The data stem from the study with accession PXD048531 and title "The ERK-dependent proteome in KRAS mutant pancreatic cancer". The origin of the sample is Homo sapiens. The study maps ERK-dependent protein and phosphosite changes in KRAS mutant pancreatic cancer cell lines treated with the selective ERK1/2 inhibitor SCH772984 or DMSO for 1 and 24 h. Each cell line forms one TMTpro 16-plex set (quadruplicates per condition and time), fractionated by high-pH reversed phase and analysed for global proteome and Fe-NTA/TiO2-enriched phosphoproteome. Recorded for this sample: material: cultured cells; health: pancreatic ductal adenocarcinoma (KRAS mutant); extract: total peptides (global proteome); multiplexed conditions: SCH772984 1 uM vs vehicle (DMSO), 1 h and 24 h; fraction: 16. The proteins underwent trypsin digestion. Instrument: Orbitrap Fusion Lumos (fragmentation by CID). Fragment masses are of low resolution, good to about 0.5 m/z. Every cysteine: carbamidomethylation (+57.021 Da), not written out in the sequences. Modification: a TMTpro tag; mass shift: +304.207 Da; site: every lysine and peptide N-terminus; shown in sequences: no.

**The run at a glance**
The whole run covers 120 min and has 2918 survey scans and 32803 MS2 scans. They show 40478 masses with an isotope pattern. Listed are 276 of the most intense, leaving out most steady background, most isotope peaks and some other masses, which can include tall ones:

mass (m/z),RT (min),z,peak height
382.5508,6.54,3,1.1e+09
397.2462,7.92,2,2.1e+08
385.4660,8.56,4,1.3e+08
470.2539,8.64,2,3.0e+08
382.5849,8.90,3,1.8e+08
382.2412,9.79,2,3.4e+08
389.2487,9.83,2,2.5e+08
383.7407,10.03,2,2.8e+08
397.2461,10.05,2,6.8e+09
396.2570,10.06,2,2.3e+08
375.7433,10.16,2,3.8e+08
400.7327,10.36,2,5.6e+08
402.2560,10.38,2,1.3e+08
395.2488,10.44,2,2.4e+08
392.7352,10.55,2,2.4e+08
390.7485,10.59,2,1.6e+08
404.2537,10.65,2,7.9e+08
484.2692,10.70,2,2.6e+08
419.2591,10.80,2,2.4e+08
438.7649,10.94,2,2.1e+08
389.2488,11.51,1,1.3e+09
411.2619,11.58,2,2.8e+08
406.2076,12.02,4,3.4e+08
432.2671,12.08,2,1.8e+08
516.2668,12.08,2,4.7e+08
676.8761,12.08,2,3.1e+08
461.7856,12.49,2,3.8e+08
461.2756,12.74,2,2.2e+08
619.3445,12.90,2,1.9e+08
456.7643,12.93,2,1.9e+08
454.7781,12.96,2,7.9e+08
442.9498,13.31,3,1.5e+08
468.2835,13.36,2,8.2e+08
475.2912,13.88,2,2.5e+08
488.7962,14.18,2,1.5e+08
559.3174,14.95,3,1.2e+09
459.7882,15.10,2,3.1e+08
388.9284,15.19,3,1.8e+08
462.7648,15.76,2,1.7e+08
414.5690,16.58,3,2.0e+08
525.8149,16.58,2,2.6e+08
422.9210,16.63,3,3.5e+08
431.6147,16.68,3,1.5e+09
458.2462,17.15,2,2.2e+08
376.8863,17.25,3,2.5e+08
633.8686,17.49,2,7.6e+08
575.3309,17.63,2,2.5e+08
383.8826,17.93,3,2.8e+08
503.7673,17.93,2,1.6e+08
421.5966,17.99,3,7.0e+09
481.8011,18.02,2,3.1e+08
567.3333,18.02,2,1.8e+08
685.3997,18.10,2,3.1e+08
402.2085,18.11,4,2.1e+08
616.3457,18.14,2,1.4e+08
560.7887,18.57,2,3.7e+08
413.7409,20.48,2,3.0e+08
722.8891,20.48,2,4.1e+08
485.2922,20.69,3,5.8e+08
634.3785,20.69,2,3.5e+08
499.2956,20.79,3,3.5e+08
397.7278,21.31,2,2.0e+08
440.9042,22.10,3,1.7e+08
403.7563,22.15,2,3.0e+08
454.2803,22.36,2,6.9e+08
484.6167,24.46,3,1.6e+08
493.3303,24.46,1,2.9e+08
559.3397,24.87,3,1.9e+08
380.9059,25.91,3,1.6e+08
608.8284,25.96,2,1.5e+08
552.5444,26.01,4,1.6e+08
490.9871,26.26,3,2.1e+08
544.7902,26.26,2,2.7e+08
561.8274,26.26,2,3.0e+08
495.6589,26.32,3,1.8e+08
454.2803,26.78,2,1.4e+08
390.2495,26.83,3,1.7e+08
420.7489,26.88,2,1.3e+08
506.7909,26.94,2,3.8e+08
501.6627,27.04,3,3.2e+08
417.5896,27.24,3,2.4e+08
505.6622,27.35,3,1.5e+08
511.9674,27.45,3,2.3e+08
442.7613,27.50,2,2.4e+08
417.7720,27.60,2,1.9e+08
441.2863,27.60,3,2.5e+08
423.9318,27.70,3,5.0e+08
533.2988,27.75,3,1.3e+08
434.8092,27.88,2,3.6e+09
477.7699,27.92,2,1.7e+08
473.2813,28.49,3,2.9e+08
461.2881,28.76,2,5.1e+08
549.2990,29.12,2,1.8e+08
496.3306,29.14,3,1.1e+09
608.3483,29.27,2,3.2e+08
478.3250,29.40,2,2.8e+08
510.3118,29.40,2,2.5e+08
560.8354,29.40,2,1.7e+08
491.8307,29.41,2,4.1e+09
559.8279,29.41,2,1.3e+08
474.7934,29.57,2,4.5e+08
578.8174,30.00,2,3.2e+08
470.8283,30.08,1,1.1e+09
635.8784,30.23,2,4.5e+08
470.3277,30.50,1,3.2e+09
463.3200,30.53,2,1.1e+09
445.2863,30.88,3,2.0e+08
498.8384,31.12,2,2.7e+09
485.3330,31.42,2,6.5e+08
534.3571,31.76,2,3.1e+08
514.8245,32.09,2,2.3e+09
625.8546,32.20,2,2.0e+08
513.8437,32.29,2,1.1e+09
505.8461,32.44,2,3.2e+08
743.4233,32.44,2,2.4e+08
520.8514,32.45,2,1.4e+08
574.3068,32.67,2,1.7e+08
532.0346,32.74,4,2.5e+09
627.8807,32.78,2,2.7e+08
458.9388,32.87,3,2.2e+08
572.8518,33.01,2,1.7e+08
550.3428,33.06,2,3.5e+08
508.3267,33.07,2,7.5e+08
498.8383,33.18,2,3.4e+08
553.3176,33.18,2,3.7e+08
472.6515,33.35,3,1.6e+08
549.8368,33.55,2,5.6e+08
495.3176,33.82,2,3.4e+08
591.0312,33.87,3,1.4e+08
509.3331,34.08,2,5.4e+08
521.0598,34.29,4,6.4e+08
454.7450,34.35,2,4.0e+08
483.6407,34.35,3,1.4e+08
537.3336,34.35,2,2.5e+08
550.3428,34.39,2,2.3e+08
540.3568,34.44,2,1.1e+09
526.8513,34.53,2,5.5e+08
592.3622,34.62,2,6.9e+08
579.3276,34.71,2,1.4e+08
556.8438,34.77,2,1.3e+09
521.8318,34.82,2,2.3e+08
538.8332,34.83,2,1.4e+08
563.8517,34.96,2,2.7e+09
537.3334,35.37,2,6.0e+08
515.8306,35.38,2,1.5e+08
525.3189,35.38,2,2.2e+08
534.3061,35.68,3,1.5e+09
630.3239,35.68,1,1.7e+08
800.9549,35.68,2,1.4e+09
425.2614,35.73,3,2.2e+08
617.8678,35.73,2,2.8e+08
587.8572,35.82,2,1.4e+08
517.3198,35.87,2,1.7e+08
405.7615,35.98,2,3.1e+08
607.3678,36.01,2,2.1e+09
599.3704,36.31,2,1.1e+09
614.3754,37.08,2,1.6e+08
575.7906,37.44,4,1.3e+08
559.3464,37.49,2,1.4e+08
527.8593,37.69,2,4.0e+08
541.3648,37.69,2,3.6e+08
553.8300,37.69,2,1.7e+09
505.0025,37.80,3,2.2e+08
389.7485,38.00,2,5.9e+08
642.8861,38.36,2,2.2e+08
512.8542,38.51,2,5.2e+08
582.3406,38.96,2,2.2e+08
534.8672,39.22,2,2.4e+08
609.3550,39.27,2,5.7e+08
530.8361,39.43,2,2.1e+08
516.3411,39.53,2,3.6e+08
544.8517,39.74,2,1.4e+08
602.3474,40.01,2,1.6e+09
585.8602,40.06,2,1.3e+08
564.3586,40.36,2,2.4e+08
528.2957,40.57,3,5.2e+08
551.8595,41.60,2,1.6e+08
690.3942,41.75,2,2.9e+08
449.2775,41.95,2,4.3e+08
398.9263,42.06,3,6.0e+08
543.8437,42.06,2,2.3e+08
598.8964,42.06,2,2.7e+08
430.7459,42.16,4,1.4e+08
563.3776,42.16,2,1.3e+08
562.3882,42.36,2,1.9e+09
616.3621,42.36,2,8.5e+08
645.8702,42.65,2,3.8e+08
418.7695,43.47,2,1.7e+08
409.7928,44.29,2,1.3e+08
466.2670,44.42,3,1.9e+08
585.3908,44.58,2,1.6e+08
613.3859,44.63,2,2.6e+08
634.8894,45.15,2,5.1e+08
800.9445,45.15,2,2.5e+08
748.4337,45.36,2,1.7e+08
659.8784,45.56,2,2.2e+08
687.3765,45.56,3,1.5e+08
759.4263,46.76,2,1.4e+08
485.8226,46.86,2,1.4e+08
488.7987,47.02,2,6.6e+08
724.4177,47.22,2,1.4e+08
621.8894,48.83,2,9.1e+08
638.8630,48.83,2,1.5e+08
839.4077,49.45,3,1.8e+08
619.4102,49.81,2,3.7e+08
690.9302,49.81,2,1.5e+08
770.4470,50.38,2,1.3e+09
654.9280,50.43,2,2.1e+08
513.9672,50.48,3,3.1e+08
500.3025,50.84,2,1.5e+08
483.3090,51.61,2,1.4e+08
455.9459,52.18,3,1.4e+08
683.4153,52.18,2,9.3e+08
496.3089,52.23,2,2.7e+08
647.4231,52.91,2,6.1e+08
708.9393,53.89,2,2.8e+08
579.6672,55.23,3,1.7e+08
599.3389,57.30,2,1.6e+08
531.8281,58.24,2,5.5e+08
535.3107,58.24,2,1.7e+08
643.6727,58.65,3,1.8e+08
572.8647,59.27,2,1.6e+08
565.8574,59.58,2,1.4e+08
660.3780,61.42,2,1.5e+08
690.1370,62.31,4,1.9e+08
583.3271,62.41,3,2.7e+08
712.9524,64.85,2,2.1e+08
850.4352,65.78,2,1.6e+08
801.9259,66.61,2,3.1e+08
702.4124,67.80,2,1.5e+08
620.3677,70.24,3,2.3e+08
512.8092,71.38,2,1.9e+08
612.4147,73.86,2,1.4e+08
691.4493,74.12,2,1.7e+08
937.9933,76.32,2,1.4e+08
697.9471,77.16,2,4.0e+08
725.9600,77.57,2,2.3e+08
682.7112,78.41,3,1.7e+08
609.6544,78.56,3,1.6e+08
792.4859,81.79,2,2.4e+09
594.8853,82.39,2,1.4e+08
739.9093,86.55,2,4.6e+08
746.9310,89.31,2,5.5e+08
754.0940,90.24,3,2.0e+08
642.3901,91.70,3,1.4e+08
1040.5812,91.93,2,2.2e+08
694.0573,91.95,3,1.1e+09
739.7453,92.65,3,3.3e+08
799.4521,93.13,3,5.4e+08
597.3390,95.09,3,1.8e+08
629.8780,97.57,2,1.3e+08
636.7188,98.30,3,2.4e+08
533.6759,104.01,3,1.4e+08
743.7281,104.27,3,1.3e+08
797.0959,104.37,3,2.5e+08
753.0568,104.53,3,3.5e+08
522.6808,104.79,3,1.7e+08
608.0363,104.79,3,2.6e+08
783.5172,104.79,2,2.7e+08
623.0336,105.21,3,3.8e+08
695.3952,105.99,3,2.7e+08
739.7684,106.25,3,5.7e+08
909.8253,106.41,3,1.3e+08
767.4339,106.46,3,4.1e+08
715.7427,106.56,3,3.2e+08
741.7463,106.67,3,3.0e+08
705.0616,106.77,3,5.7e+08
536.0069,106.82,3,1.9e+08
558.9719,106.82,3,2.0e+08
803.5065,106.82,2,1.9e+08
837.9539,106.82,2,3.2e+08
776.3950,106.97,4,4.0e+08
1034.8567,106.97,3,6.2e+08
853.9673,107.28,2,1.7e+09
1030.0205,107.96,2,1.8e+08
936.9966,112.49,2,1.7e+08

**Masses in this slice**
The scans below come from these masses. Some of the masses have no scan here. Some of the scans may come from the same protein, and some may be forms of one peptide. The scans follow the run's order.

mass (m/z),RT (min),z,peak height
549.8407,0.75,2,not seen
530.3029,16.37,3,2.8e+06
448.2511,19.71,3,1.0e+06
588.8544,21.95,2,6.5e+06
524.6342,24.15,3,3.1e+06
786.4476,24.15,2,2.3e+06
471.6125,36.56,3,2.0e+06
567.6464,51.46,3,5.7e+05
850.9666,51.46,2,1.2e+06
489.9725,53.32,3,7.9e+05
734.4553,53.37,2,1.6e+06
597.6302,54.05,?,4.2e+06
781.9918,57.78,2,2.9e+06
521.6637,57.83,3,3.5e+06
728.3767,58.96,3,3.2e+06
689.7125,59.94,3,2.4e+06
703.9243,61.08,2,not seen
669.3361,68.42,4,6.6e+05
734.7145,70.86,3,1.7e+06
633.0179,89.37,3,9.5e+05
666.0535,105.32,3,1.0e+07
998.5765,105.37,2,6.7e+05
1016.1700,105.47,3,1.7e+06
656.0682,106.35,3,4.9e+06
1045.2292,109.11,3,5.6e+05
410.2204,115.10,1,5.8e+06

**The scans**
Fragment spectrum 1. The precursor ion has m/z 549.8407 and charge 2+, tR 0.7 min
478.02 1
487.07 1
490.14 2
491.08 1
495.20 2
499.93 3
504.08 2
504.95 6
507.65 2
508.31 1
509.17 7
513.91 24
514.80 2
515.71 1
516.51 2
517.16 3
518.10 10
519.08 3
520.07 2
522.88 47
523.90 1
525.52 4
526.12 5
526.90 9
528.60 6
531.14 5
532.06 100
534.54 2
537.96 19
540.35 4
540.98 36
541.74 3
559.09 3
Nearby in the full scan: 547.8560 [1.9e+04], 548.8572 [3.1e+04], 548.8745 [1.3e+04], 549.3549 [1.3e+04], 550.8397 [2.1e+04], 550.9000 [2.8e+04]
Labelled peaks: nothing assigned
Plausible peptides: unknown

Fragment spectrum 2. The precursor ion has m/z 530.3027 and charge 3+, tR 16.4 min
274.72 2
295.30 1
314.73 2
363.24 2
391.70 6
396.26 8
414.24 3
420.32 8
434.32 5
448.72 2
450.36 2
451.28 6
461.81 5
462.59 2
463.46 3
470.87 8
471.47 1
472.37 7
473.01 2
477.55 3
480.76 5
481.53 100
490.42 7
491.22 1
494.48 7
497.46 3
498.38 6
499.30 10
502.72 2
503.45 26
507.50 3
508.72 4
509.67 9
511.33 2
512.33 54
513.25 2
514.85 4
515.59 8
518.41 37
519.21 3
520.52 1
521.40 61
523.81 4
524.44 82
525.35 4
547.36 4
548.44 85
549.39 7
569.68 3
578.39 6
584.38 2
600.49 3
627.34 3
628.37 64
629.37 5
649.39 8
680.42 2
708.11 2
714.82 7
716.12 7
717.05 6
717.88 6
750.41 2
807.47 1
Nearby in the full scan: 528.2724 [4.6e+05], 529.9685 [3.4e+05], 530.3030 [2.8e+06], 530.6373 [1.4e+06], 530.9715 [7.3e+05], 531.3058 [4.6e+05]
Labelled peaks: y1 at 451.28, b7++ at 470.87, y7++ at 481.53, b8-H2O++ at 512.33, b8++ at 521.40, p-H2O+++ at 524.44, y2 at 548.44, y2 iso1 at 549.39, b3 at 628.37, b3 iso1 at 629.37, y3 at 649.39, y4 at 750.41, y5 at 807.47
Plausible peptides:
  EGHPGGTTPK | 0.99
From: Isoform 3 of Ligand-dependent corepressor (LCOR, Q96JN0-3)

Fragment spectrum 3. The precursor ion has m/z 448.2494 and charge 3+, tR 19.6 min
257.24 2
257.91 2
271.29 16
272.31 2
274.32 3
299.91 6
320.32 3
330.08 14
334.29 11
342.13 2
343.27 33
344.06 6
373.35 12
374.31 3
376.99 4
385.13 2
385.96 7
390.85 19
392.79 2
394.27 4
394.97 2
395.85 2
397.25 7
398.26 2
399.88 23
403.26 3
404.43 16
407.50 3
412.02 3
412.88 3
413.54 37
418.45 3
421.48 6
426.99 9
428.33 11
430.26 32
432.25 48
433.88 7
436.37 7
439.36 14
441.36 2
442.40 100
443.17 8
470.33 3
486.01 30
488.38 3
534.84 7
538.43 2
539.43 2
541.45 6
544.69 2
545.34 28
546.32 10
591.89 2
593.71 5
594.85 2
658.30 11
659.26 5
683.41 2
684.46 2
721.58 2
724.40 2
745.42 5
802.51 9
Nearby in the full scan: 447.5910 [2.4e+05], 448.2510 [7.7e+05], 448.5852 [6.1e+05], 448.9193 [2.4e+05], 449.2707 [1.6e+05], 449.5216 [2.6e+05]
Labelled peaks: b2++ at 271.29, y6++ at 330.08, b4++ at 343.27, y3 at 373.35, y3 iso1 at 374.31, b5-H2O++ at 390.85, b5++ at 399.88, b1 at 404.43, b6++ at 428.33, p-H2O+++ at 442.40, b7++ at 486.01, y4 at 488.38, b2 at 541.45, y5 at 545.34, y5 iso1 at 546.32, y6 at 658.30, y6 iso1 at 659.26, y7 at 745.42, y8 at 802.51
Plausible peptides:
  VHGSLGDTPR | 0.95
From: Histone-lysine N-methyltransferase EHMT2 (EHMT2, Q96KQ7)

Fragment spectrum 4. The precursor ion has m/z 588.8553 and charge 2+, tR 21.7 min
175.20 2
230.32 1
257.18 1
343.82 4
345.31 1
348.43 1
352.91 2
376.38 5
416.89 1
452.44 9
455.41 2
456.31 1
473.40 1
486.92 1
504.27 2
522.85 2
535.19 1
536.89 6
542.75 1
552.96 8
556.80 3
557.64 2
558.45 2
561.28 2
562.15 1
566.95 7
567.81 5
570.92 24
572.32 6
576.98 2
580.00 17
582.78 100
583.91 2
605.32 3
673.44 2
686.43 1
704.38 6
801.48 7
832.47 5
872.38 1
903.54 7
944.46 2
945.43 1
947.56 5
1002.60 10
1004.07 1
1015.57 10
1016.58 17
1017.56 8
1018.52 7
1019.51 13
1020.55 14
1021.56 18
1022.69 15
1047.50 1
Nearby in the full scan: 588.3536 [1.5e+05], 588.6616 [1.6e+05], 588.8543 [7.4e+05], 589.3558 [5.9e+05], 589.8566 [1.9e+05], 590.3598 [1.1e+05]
Labelled peaks: b1 at 376.38, b2 at 504.27, y5 at 572.32, p-H2O++ at 580.00, b3 at 605.32, y6 at 673.44, b4 at 704.38, y7 at 801.48, b5 at 832.47, b6 at 903.54, b7 at 1002.60
Plausible peptides:
  AQTVQAVR | 0.99
From: PHD and RING finger domain-containing protein 1 (PHRF1, Q9P1Y6)

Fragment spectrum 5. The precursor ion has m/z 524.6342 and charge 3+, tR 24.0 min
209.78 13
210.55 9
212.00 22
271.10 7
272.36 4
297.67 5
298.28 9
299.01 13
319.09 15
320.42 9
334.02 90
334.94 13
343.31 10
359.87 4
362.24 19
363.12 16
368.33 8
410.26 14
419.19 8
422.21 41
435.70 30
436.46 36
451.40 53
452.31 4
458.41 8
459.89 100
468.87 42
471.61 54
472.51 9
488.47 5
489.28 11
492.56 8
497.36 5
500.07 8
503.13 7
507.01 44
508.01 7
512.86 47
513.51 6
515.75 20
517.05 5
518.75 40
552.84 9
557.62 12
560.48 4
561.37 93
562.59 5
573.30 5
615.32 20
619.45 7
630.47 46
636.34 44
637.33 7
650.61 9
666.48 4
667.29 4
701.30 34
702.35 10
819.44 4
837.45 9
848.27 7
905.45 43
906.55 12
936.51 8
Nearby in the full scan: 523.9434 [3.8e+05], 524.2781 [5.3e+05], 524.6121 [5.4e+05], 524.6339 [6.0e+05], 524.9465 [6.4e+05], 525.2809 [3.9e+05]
Labelled peaks: y4++ at 368.33, b5++ or y5++ at 419.19, y1 at 451.40, y1 iso1 at 452.31, b6-H2O++ at 459.89, b6++ at 468.87, p-H2O+++ at 518.75, b8++ at 561.37, y3-NH3 at 619.45, y3 at 636.34, y3 iso1 at 637.33, b5 at 837.45, b6 at 936.51
Plausible peptides:
  EQSSTVNAK | 0.90
From: ATP-binding cassette sub-family F member 3 (ABCF3, Q9NUQ8)

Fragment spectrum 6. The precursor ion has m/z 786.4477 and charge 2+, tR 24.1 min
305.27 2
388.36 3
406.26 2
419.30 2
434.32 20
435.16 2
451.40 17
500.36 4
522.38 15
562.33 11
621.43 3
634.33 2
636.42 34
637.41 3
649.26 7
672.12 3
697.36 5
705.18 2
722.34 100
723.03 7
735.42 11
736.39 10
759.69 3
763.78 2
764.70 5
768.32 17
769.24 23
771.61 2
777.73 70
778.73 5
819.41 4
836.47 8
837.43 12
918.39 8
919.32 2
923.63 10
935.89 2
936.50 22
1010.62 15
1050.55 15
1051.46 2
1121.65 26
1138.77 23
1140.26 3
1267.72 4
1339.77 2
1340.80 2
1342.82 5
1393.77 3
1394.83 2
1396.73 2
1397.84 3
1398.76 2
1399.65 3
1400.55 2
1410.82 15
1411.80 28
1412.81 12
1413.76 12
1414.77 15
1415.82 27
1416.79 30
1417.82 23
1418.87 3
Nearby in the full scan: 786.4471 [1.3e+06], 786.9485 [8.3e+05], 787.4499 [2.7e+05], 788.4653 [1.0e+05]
The same neutral mass as scan 5, in a different charge state and at about the same time. Shared peaks include scan 5's b5, b6, y1 and y3.
Labelled peaks: a1 at 406.26, b1 at 434.32, b1 iso1 at 435.16, y1 at 451.40, y2 at 522.38, b2 at 562.33, a3 at 621.43, y3 at 636.42, y3 iso1 at 637.41, b3 at 649.26, y4 at 735.42, p-H2O++ at 777.73, b5-H2O at 819.41, y5 at 836.47, b5 at 837.43, y6 at 923.63, b6 at 936.50, y7 at 1010.62, b7 at 1050.55, b7 iso1 at 1051.46, b8 at 1121.65, y8 at 1138.77
Plausible peptides:
  EQSSTVNAK | 0.99
From: ATP-binding cassette sub-family F member 3 (ABCF3, Q9NUQ8)

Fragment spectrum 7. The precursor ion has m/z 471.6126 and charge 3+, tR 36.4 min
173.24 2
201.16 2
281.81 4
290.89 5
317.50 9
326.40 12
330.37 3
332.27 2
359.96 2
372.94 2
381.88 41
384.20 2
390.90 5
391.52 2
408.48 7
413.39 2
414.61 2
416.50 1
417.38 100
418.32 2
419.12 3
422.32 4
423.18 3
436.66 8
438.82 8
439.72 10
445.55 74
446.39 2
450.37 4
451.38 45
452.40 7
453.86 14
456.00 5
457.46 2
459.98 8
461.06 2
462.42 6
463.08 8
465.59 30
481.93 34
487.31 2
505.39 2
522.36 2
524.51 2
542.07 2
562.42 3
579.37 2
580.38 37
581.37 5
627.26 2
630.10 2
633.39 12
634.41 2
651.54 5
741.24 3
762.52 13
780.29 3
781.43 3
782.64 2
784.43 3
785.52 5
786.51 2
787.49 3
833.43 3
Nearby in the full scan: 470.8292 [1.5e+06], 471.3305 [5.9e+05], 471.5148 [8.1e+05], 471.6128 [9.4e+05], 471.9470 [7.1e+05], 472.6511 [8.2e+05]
Labelled peaks: b3++ or y3-H2O++ at 317.50, y3++ at 326.40, b4++ at 381.88, y4++ at 390.90, b5++ at 417.38, y1 at 451.38, y1 iso1 at 452.40, p-H2O+++ at 465.59, b6++ at 481.93, b2 at 505.39, y2-H2O at 562.42, y2 at 580.38, y2 iso1 at 581.37, b3 at 633.39, y3 at 651.54, b4 at 762.52, b5 at 833.43
Plausible peptides:
  LSQEAEK | 0.75
  SLQEAEK | 0.10

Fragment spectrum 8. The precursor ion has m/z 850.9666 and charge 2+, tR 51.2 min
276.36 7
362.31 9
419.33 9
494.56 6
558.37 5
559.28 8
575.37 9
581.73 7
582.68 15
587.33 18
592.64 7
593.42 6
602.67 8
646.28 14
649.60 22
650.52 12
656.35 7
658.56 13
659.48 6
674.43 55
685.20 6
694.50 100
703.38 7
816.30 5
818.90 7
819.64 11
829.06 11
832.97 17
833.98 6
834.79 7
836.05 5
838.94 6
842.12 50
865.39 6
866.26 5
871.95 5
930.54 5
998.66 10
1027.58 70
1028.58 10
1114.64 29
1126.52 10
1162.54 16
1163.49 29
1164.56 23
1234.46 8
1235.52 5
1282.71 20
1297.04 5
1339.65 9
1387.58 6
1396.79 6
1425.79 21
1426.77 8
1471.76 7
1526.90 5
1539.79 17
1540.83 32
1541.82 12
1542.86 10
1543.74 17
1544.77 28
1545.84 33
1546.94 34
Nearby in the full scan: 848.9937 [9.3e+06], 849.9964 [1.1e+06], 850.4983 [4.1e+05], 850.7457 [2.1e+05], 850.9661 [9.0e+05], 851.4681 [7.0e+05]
Labelled peaks: y2 at 276.36, b1 at 362.31, b2 at 419.33, a4 at 559.28, y5 at 575.37, b4 at 587.33, b5-H2O at 656.35, b5 at 674.43, y6 at 703.38, p-H2O++ at 842.12, y9 at 930.54, b9 at 998.66, y10 at 1027.58, y10 iso1 at 1028.58, y11 at 1114.64, b10 at 1126.52, y13 at 1282.71, y14 at 1339.65, b13 at 1425.79, b13 iso1 at 1426.77, b14 at 1526.90
Plausible peptides:
  GGPASPGGLQGLETR | 0.99
From: Holliday junction recognition protein (HJURP, Q8NCD3)

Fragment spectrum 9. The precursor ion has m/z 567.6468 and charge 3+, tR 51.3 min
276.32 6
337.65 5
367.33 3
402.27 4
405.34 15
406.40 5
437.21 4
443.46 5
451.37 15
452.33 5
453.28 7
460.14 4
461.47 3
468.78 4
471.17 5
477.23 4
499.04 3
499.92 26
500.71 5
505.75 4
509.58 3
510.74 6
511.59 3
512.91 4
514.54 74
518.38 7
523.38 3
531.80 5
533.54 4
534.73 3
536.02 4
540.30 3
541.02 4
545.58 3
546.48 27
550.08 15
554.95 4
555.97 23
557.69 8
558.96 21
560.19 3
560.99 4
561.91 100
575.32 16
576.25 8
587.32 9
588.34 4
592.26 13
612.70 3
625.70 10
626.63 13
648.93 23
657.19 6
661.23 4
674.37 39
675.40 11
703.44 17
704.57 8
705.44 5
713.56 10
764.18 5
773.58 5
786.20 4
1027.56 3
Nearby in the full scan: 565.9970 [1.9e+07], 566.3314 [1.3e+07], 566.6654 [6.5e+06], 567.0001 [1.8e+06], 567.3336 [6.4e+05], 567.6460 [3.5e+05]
The same neutral mass as scan 8, at another charge and at about the same time. The peaks in common include scan 8's b4, b5, y2, y5, y6 and y10.
Labelled peaks: y2 at 276.32, y3 at 405.34, y3 iso1 at 406.40, b9++ at 499.92, y10++ at 514.54, y4 at 518.38, y11++ at 557.69, p-H2O+++ at 561.91, y5 at 575.32, y5 iso1 at 576.25, b4 at 587.32, b4 iso1 at 588.34, b11++ at 592.26, b12++ at 648.93, b5 at 674.37, b5 iso1 at 675.40, y6 at 703.44, y6 iso1 at 704.57, b13++ at 713.56, y10 at 1027.56
Plausible peptides:
  GGPASPGGLQGLETR | 0.99
From: Holliday junction recognition protein (HJURP, Q8NCD3)

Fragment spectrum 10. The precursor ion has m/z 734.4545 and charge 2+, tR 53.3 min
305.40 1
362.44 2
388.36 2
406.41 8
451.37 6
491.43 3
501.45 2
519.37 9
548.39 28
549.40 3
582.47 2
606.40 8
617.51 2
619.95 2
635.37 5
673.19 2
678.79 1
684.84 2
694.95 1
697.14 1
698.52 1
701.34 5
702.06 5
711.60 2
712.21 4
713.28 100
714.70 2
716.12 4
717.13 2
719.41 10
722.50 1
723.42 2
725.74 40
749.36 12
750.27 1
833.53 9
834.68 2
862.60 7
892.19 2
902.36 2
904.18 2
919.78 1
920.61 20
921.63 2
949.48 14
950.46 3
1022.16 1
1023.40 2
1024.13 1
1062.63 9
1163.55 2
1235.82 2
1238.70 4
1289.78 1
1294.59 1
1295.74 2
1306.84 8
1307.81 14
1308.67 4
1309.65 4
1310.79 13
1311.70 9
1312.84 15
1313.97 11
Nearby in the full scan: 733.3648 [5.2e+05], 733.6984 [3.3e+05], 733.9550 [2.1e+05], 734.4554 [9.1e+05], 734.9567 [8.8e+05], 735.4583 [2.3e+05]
Labelled peaks: b1 at 406.41, y1 at 451.37, a2 at 491.43, b2 at 519.37, y2 at 548.39, y2 iso1 at 549.40, b3 at 606.40, y3 at 635.37, b4-H2O at 701.34, b4 at 719.41, p-H2O++ at 725.74, y4 at 749.36, y4 iso1 at 750.27, b5 at 833.53, b5 iso1 at 834.68, y5 at 862.60, b6 at 920.61, b6 iso1 at 921.63, y6 at 949.48, y6 iso1 at 950.46, y7 at 1062.63
Plausible peptides:
  TISINSPK | 0.99
From: PHD and RING finger domain-containing protein 1 (PHRF1, Q9P1Y6)

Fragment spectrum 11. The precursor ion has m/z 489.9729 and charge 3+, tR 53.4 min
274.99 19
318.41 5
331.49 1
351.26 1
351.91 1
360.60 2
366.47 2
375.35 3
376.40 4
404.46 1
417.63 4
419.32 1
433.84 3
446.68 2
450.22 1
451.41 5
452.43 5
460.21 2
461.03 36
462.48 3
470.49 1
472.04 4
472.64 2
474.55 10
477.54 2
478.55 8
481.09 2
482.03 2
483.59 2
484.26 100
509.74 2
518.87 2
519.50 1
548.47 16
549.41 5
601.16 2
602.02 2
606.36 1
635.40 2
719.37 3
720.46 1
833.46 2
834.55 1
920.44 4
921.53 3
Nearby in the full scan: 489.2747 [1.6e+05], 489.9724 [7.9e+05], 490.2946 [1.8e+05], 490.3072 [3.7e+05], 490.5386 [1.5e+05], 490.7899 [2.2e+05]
Same neutral mass as scan 10, in a different charge state and at about the same time. The peaks in common include scan 10's b4, b6, y1, y2 and y3.
Labelled peaks: y2++ at 274.99, y3++ at 318.41, y4++ at 375.35, y1 at 451.41, b6++ at 461.03, p-H2O+++ at 484.26, y2 at 548.47, y2 iso1 at 549.41, y3 at 635.40, b4 at 719.37, b4 iso1 at 720.46, b6 at 920.44
Plausible peptides:
  TISINSPK | 0.99
From: PHD and RING finger domain-containing protein 1 (PHRF1, Q9P1Y6)

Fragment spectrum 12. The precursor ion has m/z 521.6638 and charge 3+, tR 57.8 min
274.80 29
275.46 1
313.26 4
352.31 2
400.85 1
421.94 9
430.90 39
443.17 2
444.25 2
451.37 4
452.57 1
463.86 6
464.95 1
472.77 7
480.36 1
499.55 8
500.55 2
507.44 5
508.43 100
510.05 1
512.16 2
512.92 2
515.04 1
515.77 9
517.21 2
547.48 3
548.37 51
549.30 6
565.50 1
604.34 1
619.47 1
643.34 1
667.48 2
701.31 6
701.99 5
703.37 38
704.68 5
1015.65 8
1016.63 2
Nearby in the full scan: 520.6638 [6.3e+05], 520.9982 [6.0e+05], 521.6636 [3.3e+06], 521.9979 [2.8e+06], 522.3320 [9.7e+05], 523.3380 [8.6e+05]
Labelled peaks: y2++ at 274.80, y6-H2O++ at 421.94, y6++ at 430.90, y1 at 451.37, y1 iso1 at 452.57, b7-H2O++ at 463.86, b7++ at 472.77, b8-H2O++ at 499.55, b8++ at 508.43, p-H2O+++ at 515.77, y2 at 548.37, y2 iso1 at 549.30, b4 at 703.37, b8 at 1015.65, b8 iso1 at 1016.63
Plausible peptides:
  SVIVPSGAPK | 0.99
From: Eukaryotic peptide chain release factor GTP-binding subunit ERF3B (GSPT2, Q8IYD1)

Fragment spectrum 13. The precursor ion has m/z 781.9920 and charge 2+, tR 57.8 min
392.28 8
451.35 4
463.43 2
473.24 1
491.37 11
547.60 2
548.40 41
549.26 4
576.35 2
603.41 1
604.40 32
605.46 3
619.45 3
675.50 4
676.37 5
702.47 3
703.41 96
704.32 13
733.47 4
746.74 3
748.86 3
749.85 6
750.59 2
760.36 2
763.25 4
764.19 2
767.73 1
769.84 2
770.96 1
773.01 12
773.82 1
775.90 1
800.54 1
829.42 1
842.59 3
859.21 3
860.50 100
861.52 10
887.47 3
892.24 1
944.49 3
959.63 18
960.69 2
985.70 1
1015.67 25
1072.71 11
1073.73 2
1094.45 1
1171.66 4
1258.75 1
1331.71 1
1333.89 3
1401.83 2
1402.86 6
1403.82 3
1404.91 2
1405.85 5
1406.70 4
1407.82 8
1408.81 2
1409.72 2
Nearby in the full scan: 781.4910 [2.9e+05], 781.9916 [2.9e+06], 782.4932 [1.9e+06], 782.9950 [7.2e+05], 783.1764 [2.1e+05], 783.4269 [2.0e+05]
The same neutral mass as scan 12, in a different charge state and at about the same time. The peaks in common include scan 12's b4, b8, y1 and y2.
Labelled peaks: b1 at 392.28, y1 at 451.35, a2 at 463.43, b2 at 491.37, y2 at 548.40, y2 iso1 at 549.26, b3 at 604.40, b3 iso1 at 605.46, y3 at 619.45, a4 at 675.50, y4 at 676.37, b4 at 703.41, b4 iso1 at 704.32, p-H2O++ at 773.01, b5 at 800.54, y6-H2O at 842.59, y6 at 860.50, y6 iso1 at 861.52, b6 at 887.47, b7 at 944.49, y7 at 959.63, y7 iso1 at 960.69, b8 at 1015.67, y8 at 1072.71, y8 iso1 at 1073.73, y9 at 1171.66
Plausible peptides:
  SVIVPSGAPK | 0.99
From: Eukaryotic peptide chain release factor GTP-binding subunit ERF3B (GSPT2, Q8IYD1)

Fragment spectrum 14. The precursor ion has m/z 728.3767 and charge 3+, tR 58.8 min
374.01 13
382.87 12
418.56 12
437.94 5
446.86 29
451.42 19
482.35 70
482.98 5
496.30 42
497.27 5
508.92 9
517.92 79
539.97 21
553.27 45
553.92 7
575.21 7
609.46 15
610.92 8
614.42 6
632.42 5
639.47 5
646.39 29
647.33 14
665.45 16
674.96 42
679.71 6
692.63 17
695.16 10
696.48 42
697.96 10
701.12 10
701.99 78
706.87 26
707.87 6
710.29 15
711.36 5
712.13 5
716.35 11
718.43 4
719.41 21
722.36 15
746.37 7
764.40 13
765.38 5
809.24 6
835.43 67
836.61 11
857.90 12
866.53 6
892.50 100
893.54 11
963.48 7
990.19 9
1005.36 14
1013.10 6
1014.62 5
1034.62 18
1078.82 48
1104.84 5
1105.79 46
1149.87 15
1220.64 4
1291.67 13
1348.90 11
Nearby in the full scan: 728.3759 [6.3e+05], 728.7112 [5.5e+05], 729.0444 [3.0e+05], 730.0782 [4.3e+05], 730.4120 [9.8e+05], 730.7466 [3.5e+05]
Labelled peaks: b5++ at 382.87, y7++ at 418.56, y8++ or b6++ at 446.86, b7++ at 482.35, y4 at 496.30, y4 iso1 at 497.27, b8++ at 517.92, y9++ at 539.97, b9++ at 553.27, y5 at 609.46, y11++ at 610.92, y12++ or b10++ at 646.39, b4 at 665.45, b11++ at 674.96, y13++ at 710.29, b5-H2O at 746.37, b5 at 764.40, b5 iso1 at 765.38, y7 at 835.43, y7 iso1 at 836.61, y8 or b6 at 892.50, b7 at 963.48, b17++ at 1005.36, b8 at 1034.62, y9 at 1078.82, b9 at 1105.79, y10 at 1149.87, y11 at 1220.64, y12 or b10 at 1291.67, b11 at 1348.90
Plausible peptides:
  TDGSVQAAAWGPELPSHR | 0.99
From: Holliday junction recognition protein (HJURP, Q8NCD3)

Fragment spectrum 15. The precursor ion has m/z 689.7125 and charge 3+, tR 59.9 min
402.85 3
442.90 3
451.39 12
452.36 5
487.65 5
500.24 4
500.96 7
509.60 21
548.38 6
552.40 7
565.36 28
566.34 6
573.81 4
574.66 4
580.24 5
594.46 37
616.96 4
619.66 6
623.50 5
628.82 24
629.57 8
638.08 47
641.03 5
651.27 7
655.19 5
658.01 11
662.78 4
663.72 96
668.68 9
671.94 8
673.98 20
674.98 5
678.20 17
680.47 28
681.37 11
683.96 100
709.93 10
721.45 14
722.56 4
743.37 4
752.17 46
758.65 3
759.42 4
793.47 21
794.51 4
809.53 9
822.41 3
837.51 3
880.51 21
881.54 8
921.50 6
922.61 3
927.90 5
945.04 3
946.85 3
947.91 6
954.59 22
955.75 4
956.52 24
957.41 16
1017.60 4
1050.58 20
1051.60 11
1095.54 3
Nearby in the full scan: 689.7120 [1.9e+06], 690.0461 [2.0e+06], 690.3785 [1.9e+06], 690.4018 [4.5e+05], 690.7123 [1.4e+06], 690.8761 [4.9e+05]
Labelled peaks: y1 at 451.39, y6++ at 509.60, y2-NH3 at 548.38, y2 at 565.36, y2 iso1 at 566.34, y7++ at 573.81, b8++ at 594.46, y8++ at 623.50, b9-H2O++ at 628.82, b9++ at 638.08, y9++ at 673.98, y3 at 680.47, y3 iso1 at 681.37, p-H2O+++ at 683.96, b4 at 721.45, b4 iso1 at 722.56, b11++ at 752.17, y4 at 793.47, b5 at 822.41, y5 at 880.51, y5 iso1 at 881.54, b6 at 921.50, b6 iso1 at 922.61, y6 at 1017.60, b7 at 1050.58, b7 iso1 at 1051.60
Plausible peptides:
  LSTDTVEHSLDNK | 0.99
From: Caspase-2 (CASP2, P42575)

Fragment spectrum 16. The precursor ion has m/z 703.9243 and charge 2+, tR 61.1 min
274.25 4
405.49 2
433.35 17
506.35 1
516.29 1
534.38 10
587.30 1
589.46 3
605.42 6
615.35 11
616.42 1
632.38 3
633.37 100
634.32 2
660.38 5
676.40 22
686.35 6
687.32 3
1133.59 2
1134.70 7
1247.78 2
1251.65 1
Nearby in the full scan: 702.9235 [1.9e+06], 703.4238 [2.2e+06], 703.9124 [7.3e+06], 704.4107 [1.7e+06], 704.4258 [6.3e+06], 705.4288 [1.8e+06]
Labelled peaks: nothing assigned
Plausible peptides: none found

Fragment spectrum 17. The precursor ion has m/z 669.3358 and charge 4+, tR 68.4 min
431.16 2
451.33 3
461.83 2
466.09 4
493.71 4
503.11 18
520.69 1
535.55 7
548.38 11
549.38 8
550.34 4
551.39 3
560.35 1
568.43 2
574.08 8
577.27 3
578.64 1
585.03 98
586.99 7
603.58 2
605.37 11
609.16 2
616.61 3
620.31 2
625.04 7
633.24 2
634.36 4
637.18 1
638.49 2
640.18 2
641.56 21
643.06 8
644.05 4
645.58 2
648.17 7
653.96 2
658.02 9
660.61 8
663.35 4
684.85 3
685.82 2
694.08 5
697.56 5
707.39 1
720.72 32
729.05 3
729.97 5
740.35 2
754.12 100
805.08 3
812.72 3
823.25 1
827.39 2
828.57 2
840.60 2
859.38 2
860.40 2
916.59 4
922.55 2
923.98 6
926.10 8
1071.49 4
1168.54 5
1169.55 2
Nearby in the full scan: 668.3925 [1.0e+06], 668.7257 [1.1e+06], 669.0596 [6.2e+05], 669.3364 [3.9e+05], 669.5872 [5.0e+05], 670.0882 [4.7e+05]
Labelled peaks: b10+++ at 503.11, y5 at 577.27, y10++ at 585.03, b8++ at 641.56, y12++ at 697.56, b10++ at 754.12, b5 at 922.55, y9 at 1071.49, y10 at 1168.54, y10 iso1 at 1169.55
Plausible peptides:
  DVHHEPVYPQPPFSYSDLSR | 0.99
From: DNA polymerase alpha subunit B (POLA2, Q14181)

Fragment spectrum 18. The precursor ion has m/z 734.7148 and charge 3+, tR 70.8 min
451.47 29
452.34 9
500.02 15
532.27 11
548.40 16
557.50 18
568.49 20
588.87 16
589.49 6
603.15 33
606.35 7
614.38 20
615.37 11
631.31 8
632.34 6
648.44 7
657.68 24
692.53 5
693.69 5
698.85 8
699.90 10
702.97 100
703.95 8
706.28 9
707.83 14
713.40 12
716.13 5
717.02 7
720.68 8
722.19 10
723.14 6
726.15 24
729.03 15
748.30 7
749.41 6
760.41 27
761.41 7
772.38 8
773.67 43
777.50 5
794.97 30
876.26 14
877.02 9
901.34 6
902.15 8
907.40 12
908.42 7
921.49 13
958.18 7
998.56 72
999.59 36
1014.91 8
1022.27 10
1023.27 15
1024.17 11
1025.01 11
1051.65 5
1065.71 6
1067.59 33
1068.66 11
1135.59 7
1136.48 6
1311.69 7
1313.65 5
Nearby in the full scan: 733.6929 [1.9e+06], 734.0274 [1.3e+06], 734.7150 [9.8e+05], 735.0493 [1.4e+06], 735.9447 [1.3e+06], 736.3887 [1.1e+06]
Labelled peaks: y7++ at 451.47, y8++ at 500.02, b2 at 532.27, y9++ at 568.49, b7++ at 603.15, b3-NH3 at 614.38, b3 at 631.31, y10++ at 648.44, y5 at 657.68, b9++ at 716.13, y11++ at 722.19, p-H2O+++ at 729.03, b4 at 760.41, b4 iso1 at 761.41, y6 at 772.38, b10++ at 773.67, y12-H2O++ at 777.50, b5 at 907.40, b5 iso1 at 908.42, b13++ at 958.18, y8 at 998.56, y8 iso1 at 999.59, b6 at 1067.59, b6 iso1 at 1068.66, y9 at 1135.59, y9 iso1 at 1136.48
Plausible peptides:
  NIVEFCHPEDQQLLR | 0.99
From: Aryl hydrocarbon receptor nuclear translocator (ARNT, P27540)

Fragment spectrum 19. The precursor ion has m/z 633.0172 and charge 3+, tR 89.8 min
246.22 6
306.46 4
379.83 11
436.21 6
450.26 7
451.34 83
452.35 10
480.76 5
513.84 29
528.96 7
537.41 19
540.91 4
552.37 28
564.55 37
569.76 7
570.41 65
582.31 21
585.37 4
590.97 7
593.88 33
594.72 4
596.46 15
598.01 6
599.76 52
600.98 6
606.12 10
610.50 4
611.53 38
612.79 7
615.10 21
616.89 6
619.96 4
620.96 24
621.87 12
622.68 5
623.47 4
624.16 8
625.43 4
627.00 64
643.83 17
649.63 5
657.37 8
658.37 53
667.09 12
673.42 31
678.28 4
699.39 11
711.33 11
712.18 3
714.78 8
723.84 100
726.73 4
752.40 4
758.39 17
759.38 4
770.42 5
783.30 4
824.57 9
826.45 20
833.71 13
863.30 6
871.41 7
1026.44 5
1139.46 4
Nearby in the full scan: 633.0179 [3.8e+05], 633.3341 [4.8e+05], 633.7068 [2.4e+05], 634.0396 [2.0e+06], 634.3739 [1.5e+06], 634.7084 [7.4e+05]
Labelled peaks: y3++ at 379.83, y1 at 451.34, y1 iso1 at 452.35, b7++ at 513.84, b3 at 564.55, b8++ at 570.41, y2 at 611.53, p-H2O+++ at 627.00, b9++ at 643.83, y8-H2O++ at 658.37, b10++ at 723.84, y3 at 758.39, y3 iso1 at 759.38, b6 at 863.30, y4 at 871.41, b7 at 1026.44, b8 at 1139.46
Plausible peptides:
  SATGEIYLFCK | 0.99
From: Phospholipid-transporting ATPase IH (ATP11A, P98196)

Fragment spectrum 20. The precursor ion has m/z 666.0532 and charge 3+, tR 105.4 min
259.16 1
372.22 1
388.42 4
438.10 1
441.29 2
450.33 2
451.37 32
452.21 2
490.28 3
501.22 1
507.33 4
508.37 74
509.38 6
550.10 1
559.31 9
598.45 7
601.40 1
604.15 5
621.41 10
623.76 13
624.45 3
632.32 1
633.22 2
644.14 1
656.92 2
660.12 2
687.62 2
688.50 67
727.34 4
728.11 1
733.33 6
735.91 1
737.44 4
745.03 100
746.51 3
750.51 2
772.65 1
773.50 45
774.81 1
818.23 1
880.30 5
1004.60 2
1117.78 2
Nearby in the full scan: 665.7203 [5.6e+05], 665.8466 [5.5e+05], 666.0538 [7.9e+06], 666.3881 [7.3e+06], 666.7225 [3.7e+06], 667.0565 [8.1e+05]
Labelled peaks: y1 at 451.37, y1 iso1 at 452.21, y2-H2O at 490.28, y2 at 508.37, y2 iso1 at 509.38, b7++ at 559.31, y3 at 621.41, b8++ at 623.76, b9++ at 688.50, b10++ at 745.03, b4 at 746.51, b11++ at 773.50, b6 at 1004.60, b7 at 1117.78
Plausible peptides:
  VQTLEELEELGK | 0.99
From: U3 small nucleolar RNA-associated protein 14 homolog A (UTP14A, Q9BVJ6) (or a close relative)

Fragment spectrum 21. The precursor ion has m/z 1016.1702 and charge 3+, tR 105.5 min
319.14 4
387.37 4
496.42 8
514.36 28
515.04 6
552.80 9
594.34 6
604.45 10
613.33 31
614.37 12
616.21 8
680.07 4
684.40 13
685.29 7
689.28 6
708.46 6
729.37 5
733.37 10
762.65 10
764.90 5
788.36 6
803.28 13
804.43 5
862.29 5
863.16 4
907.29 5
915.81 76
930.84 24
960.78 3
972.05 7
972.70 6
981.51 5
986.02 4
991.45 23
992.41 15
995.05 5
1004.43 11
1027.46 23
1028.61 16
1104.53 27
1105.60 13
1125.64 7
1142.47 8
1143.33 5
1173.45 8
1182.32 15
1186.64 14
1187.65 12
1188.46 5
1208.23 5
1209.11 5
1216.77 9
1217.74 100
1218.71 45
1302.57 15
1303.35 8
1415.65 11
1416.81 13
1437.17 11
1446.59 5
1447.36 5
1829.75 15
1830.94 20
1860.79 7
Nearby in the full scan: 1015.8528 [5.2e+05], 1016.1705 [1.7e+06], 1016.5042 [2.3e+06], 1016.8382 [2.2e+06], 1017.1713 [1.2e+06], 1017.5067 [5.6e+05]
Labelled peaks: y3 at 319.14, y9++ at 514.36, b7++ at 552.80, b3 at 604.45, y5 at 616.21, y12++ at 708.46, y6 at 729.37, b4 at 733.37, y13++ at 764.90, b5 at 862.29, y16++ at 915.81, y17++ at 972.05, b6 at 991.45, b6 iso1 at 992.41, y9 at 1027.46, b7 at 1104.53, b7 iso1 at 1105.60, y10 at 1142.47, y10 iso1 at 1143.33, b8 at 1217.74, b8 iso1 at 1218.71, y11 at 1302.57, y12 at 1415.65, b23++ at 1437.17, y16 at 1829.75, y16 iso1 at 1830.94
Plausible peptides:
  GIEEEEILPGFILCDPSNLCHSGR | 0.99
From: Eukaryotic peptide chain release factor GTP-binding subunit ERF3B (GSPT2, Q8IYD1)

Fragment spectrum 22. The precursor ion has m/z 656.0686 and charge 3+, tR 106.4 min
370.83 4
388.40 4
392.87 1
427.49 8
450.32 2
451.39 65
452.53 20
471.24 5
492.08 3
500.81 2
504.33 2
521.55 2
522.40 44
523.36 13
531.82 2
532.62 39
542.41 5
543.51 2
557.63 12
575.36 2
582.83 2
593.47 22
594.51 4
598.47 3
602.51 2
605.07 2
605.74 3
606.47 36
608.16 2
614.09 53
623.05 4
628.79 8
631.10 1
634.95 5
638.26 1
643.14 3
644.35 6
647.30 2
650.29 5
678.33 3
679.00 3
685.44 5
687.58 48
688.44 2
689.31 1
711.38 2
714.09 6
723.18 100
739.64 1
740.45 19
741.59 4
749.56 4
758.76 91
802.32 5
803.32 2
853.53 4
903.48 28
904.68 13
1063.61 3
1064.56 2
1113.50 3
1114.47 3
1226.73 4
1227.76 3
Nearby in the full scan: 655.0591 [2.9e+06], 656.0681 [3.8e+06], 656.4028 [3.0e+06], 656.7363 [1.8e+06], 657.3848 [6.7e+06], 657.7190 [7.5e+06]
Labelled peaks: y4++ at 370.83, y5++ at 427.49, y1 at 451.39, y2 at 522.40, y2 iso1 at 523.36, y7++ at 532.62, b8++ at 557.63, y3 at 593.47, y3 iso1 at 594.51, b9++ at 614.09, p-H2O+++ at 650.29, b10++ at 687.58, b11-H2O++ at 714.09, b11++ at 723.18, y4 at 740.45, y4 iso1 at 741.59, b12-H2O++ at 749.56, b12++ at 758.76, b5 at 802.32, b5 iso1 at 803.32, y5 at 853.53, b6 at 903.48, b6 iso1 at 904.68, y7 at 1063.61, y7 iso1 at 1064.56, b9 at 1226.73, b9 iso1 at 1227.76
Plausible peptides:
  PLSSLTPLIM(+15.99)AAK | 0.99
From: Serine/threonine-protein kinase PAK 2 (PAK2, Q13177)

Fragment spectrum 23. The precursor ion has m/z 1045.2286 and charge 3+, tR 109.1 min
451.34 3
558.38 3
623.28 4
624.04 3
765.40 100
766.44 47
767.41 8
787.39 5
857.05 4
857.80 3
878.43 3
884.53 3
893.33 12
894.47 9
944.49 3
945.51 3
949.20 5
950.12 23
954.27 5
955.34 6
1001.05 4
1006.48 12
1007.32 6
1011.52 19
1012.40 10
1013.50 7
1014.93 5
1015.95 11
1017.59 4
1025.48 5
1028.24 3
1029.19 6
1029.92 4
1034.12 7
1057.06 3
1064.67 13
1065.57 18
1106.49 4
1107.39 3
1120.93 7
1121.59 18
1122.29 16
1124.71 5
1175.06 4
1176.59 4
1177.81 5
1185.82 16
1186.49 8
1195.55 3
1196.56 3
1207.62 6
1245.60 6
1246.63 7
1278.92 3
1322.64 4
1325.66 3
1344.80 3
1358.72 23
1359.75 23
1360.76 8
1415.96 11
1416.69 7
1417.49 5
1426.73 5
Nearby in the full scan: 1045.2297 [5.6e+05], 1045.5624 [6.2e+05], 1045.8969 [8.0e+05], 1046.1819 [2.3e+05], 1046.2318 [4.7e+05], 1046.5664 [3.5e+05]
Labelled peaks: b3 at 558.38, y7 at 765.40, y7 iso1 at 766.44, b15++ at 857.05, y8 at 893.33, b7 at 944.49, y9 at 1006.48, y9 iso1 at 1007.32, b19++ at 1064.67, b20++ at 1121.59, y22-H2O++ at 1122.29, b10 at 1245.60, b11 at 1358.72, b11 iso1 at 1359.75, b12 at 1415.96
Plausible peptides:
  GPVDLSATEALGPLSNAMVLQPPAPMPR | 0.90
From: Arf-GAP with SH3 domain, ANK repeat and PH domain-containing protein 2 (ASAP2, O43150)

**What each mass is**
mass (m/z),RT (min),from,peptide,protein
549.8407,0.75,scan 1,no label,-
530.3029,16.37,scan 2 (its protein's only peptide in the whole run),EGHPGGTTPK,LCOR (rests on one peptide)
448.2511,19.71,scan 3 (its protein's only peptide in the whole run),VHGSLGDTPR,EHMT2 (rests on one peptide)
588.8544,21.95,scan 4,AQTVQAVR,PHRF1
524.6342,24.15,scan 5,EQSSTVNAK,ABCF3
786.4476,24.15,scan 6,EQSSTVNAK,ABCF3
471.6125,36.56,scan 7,LSQEAEK (uncertain),-
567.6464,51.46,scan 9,GGPASPGGLQGLETR,HJURP
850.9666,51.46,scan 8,GGPASPGGLQGLETR,HJURP
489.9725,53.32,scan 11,TISINSPK,PHRF1
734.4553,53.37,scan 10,TISINSPK,PHRF1
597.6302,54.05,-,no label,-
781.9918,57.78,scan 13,SVIVPSGAPK,GSPT2
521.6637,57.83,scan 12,SVIVPSGAPK,GSPT2
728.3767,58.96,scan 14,TDGSVQAAAWGPELPSHR,HJURP
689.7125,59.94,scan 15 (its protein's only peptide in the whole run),LSTDTVEHSLDNK,CASP2 (rests on one peptide)
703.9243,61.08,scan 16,no label,-
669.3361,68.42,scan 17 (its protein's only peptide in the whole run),DVHHEPVYPQPPFSYSDLSR,POLA2 (rests on one peptide)
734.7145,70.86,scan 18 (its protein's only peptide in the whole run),NIVEFCHPEDQQLLR,ARNT (rests on one peptide)
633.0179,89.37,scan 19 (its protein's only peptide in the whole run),SATGEIYLFCK,ATP11A (rests on one peptide)
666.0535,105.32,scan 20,VQTLEELEELGK,UTP14A (or a close relative)
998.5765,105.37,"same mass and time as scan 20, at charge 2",VQTLEELEELGK,UTP14A (or a close relative)
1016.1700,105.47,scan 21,GIEEEEILPGFILCDPSNLCHSGR,GSPT2
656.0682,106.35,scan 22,PLSSLTPLIM(+15.99)AAK,PAK2
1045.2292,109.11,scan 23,GPVDLSATEALGPLSNAMVLQPPAPMPR,ASAP2
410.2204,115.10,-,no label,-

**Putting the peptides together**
- Scans 4, 10 and 11: 2 peptides of PHD and RING finger domain-containing protein 1 (PHRF1, Q9P1Y6). These scans cover residues 862-877 of its 1649 residues.
- Scans 8, 9 and 14: 2 peptides of Holliday junction recognition protein (HJURP, Q8NCD3). These scans cover residues 90-107 and 469-483 of its 748 residues.
- Scans 12, 13 and 21: 2 peptides of Eukaryotic peptide chain release factor GTP-binding subunit ERF3B (GSPT2, Q8IYD1). These scans cover residues 191-200 and 497-520 of its 628 residues.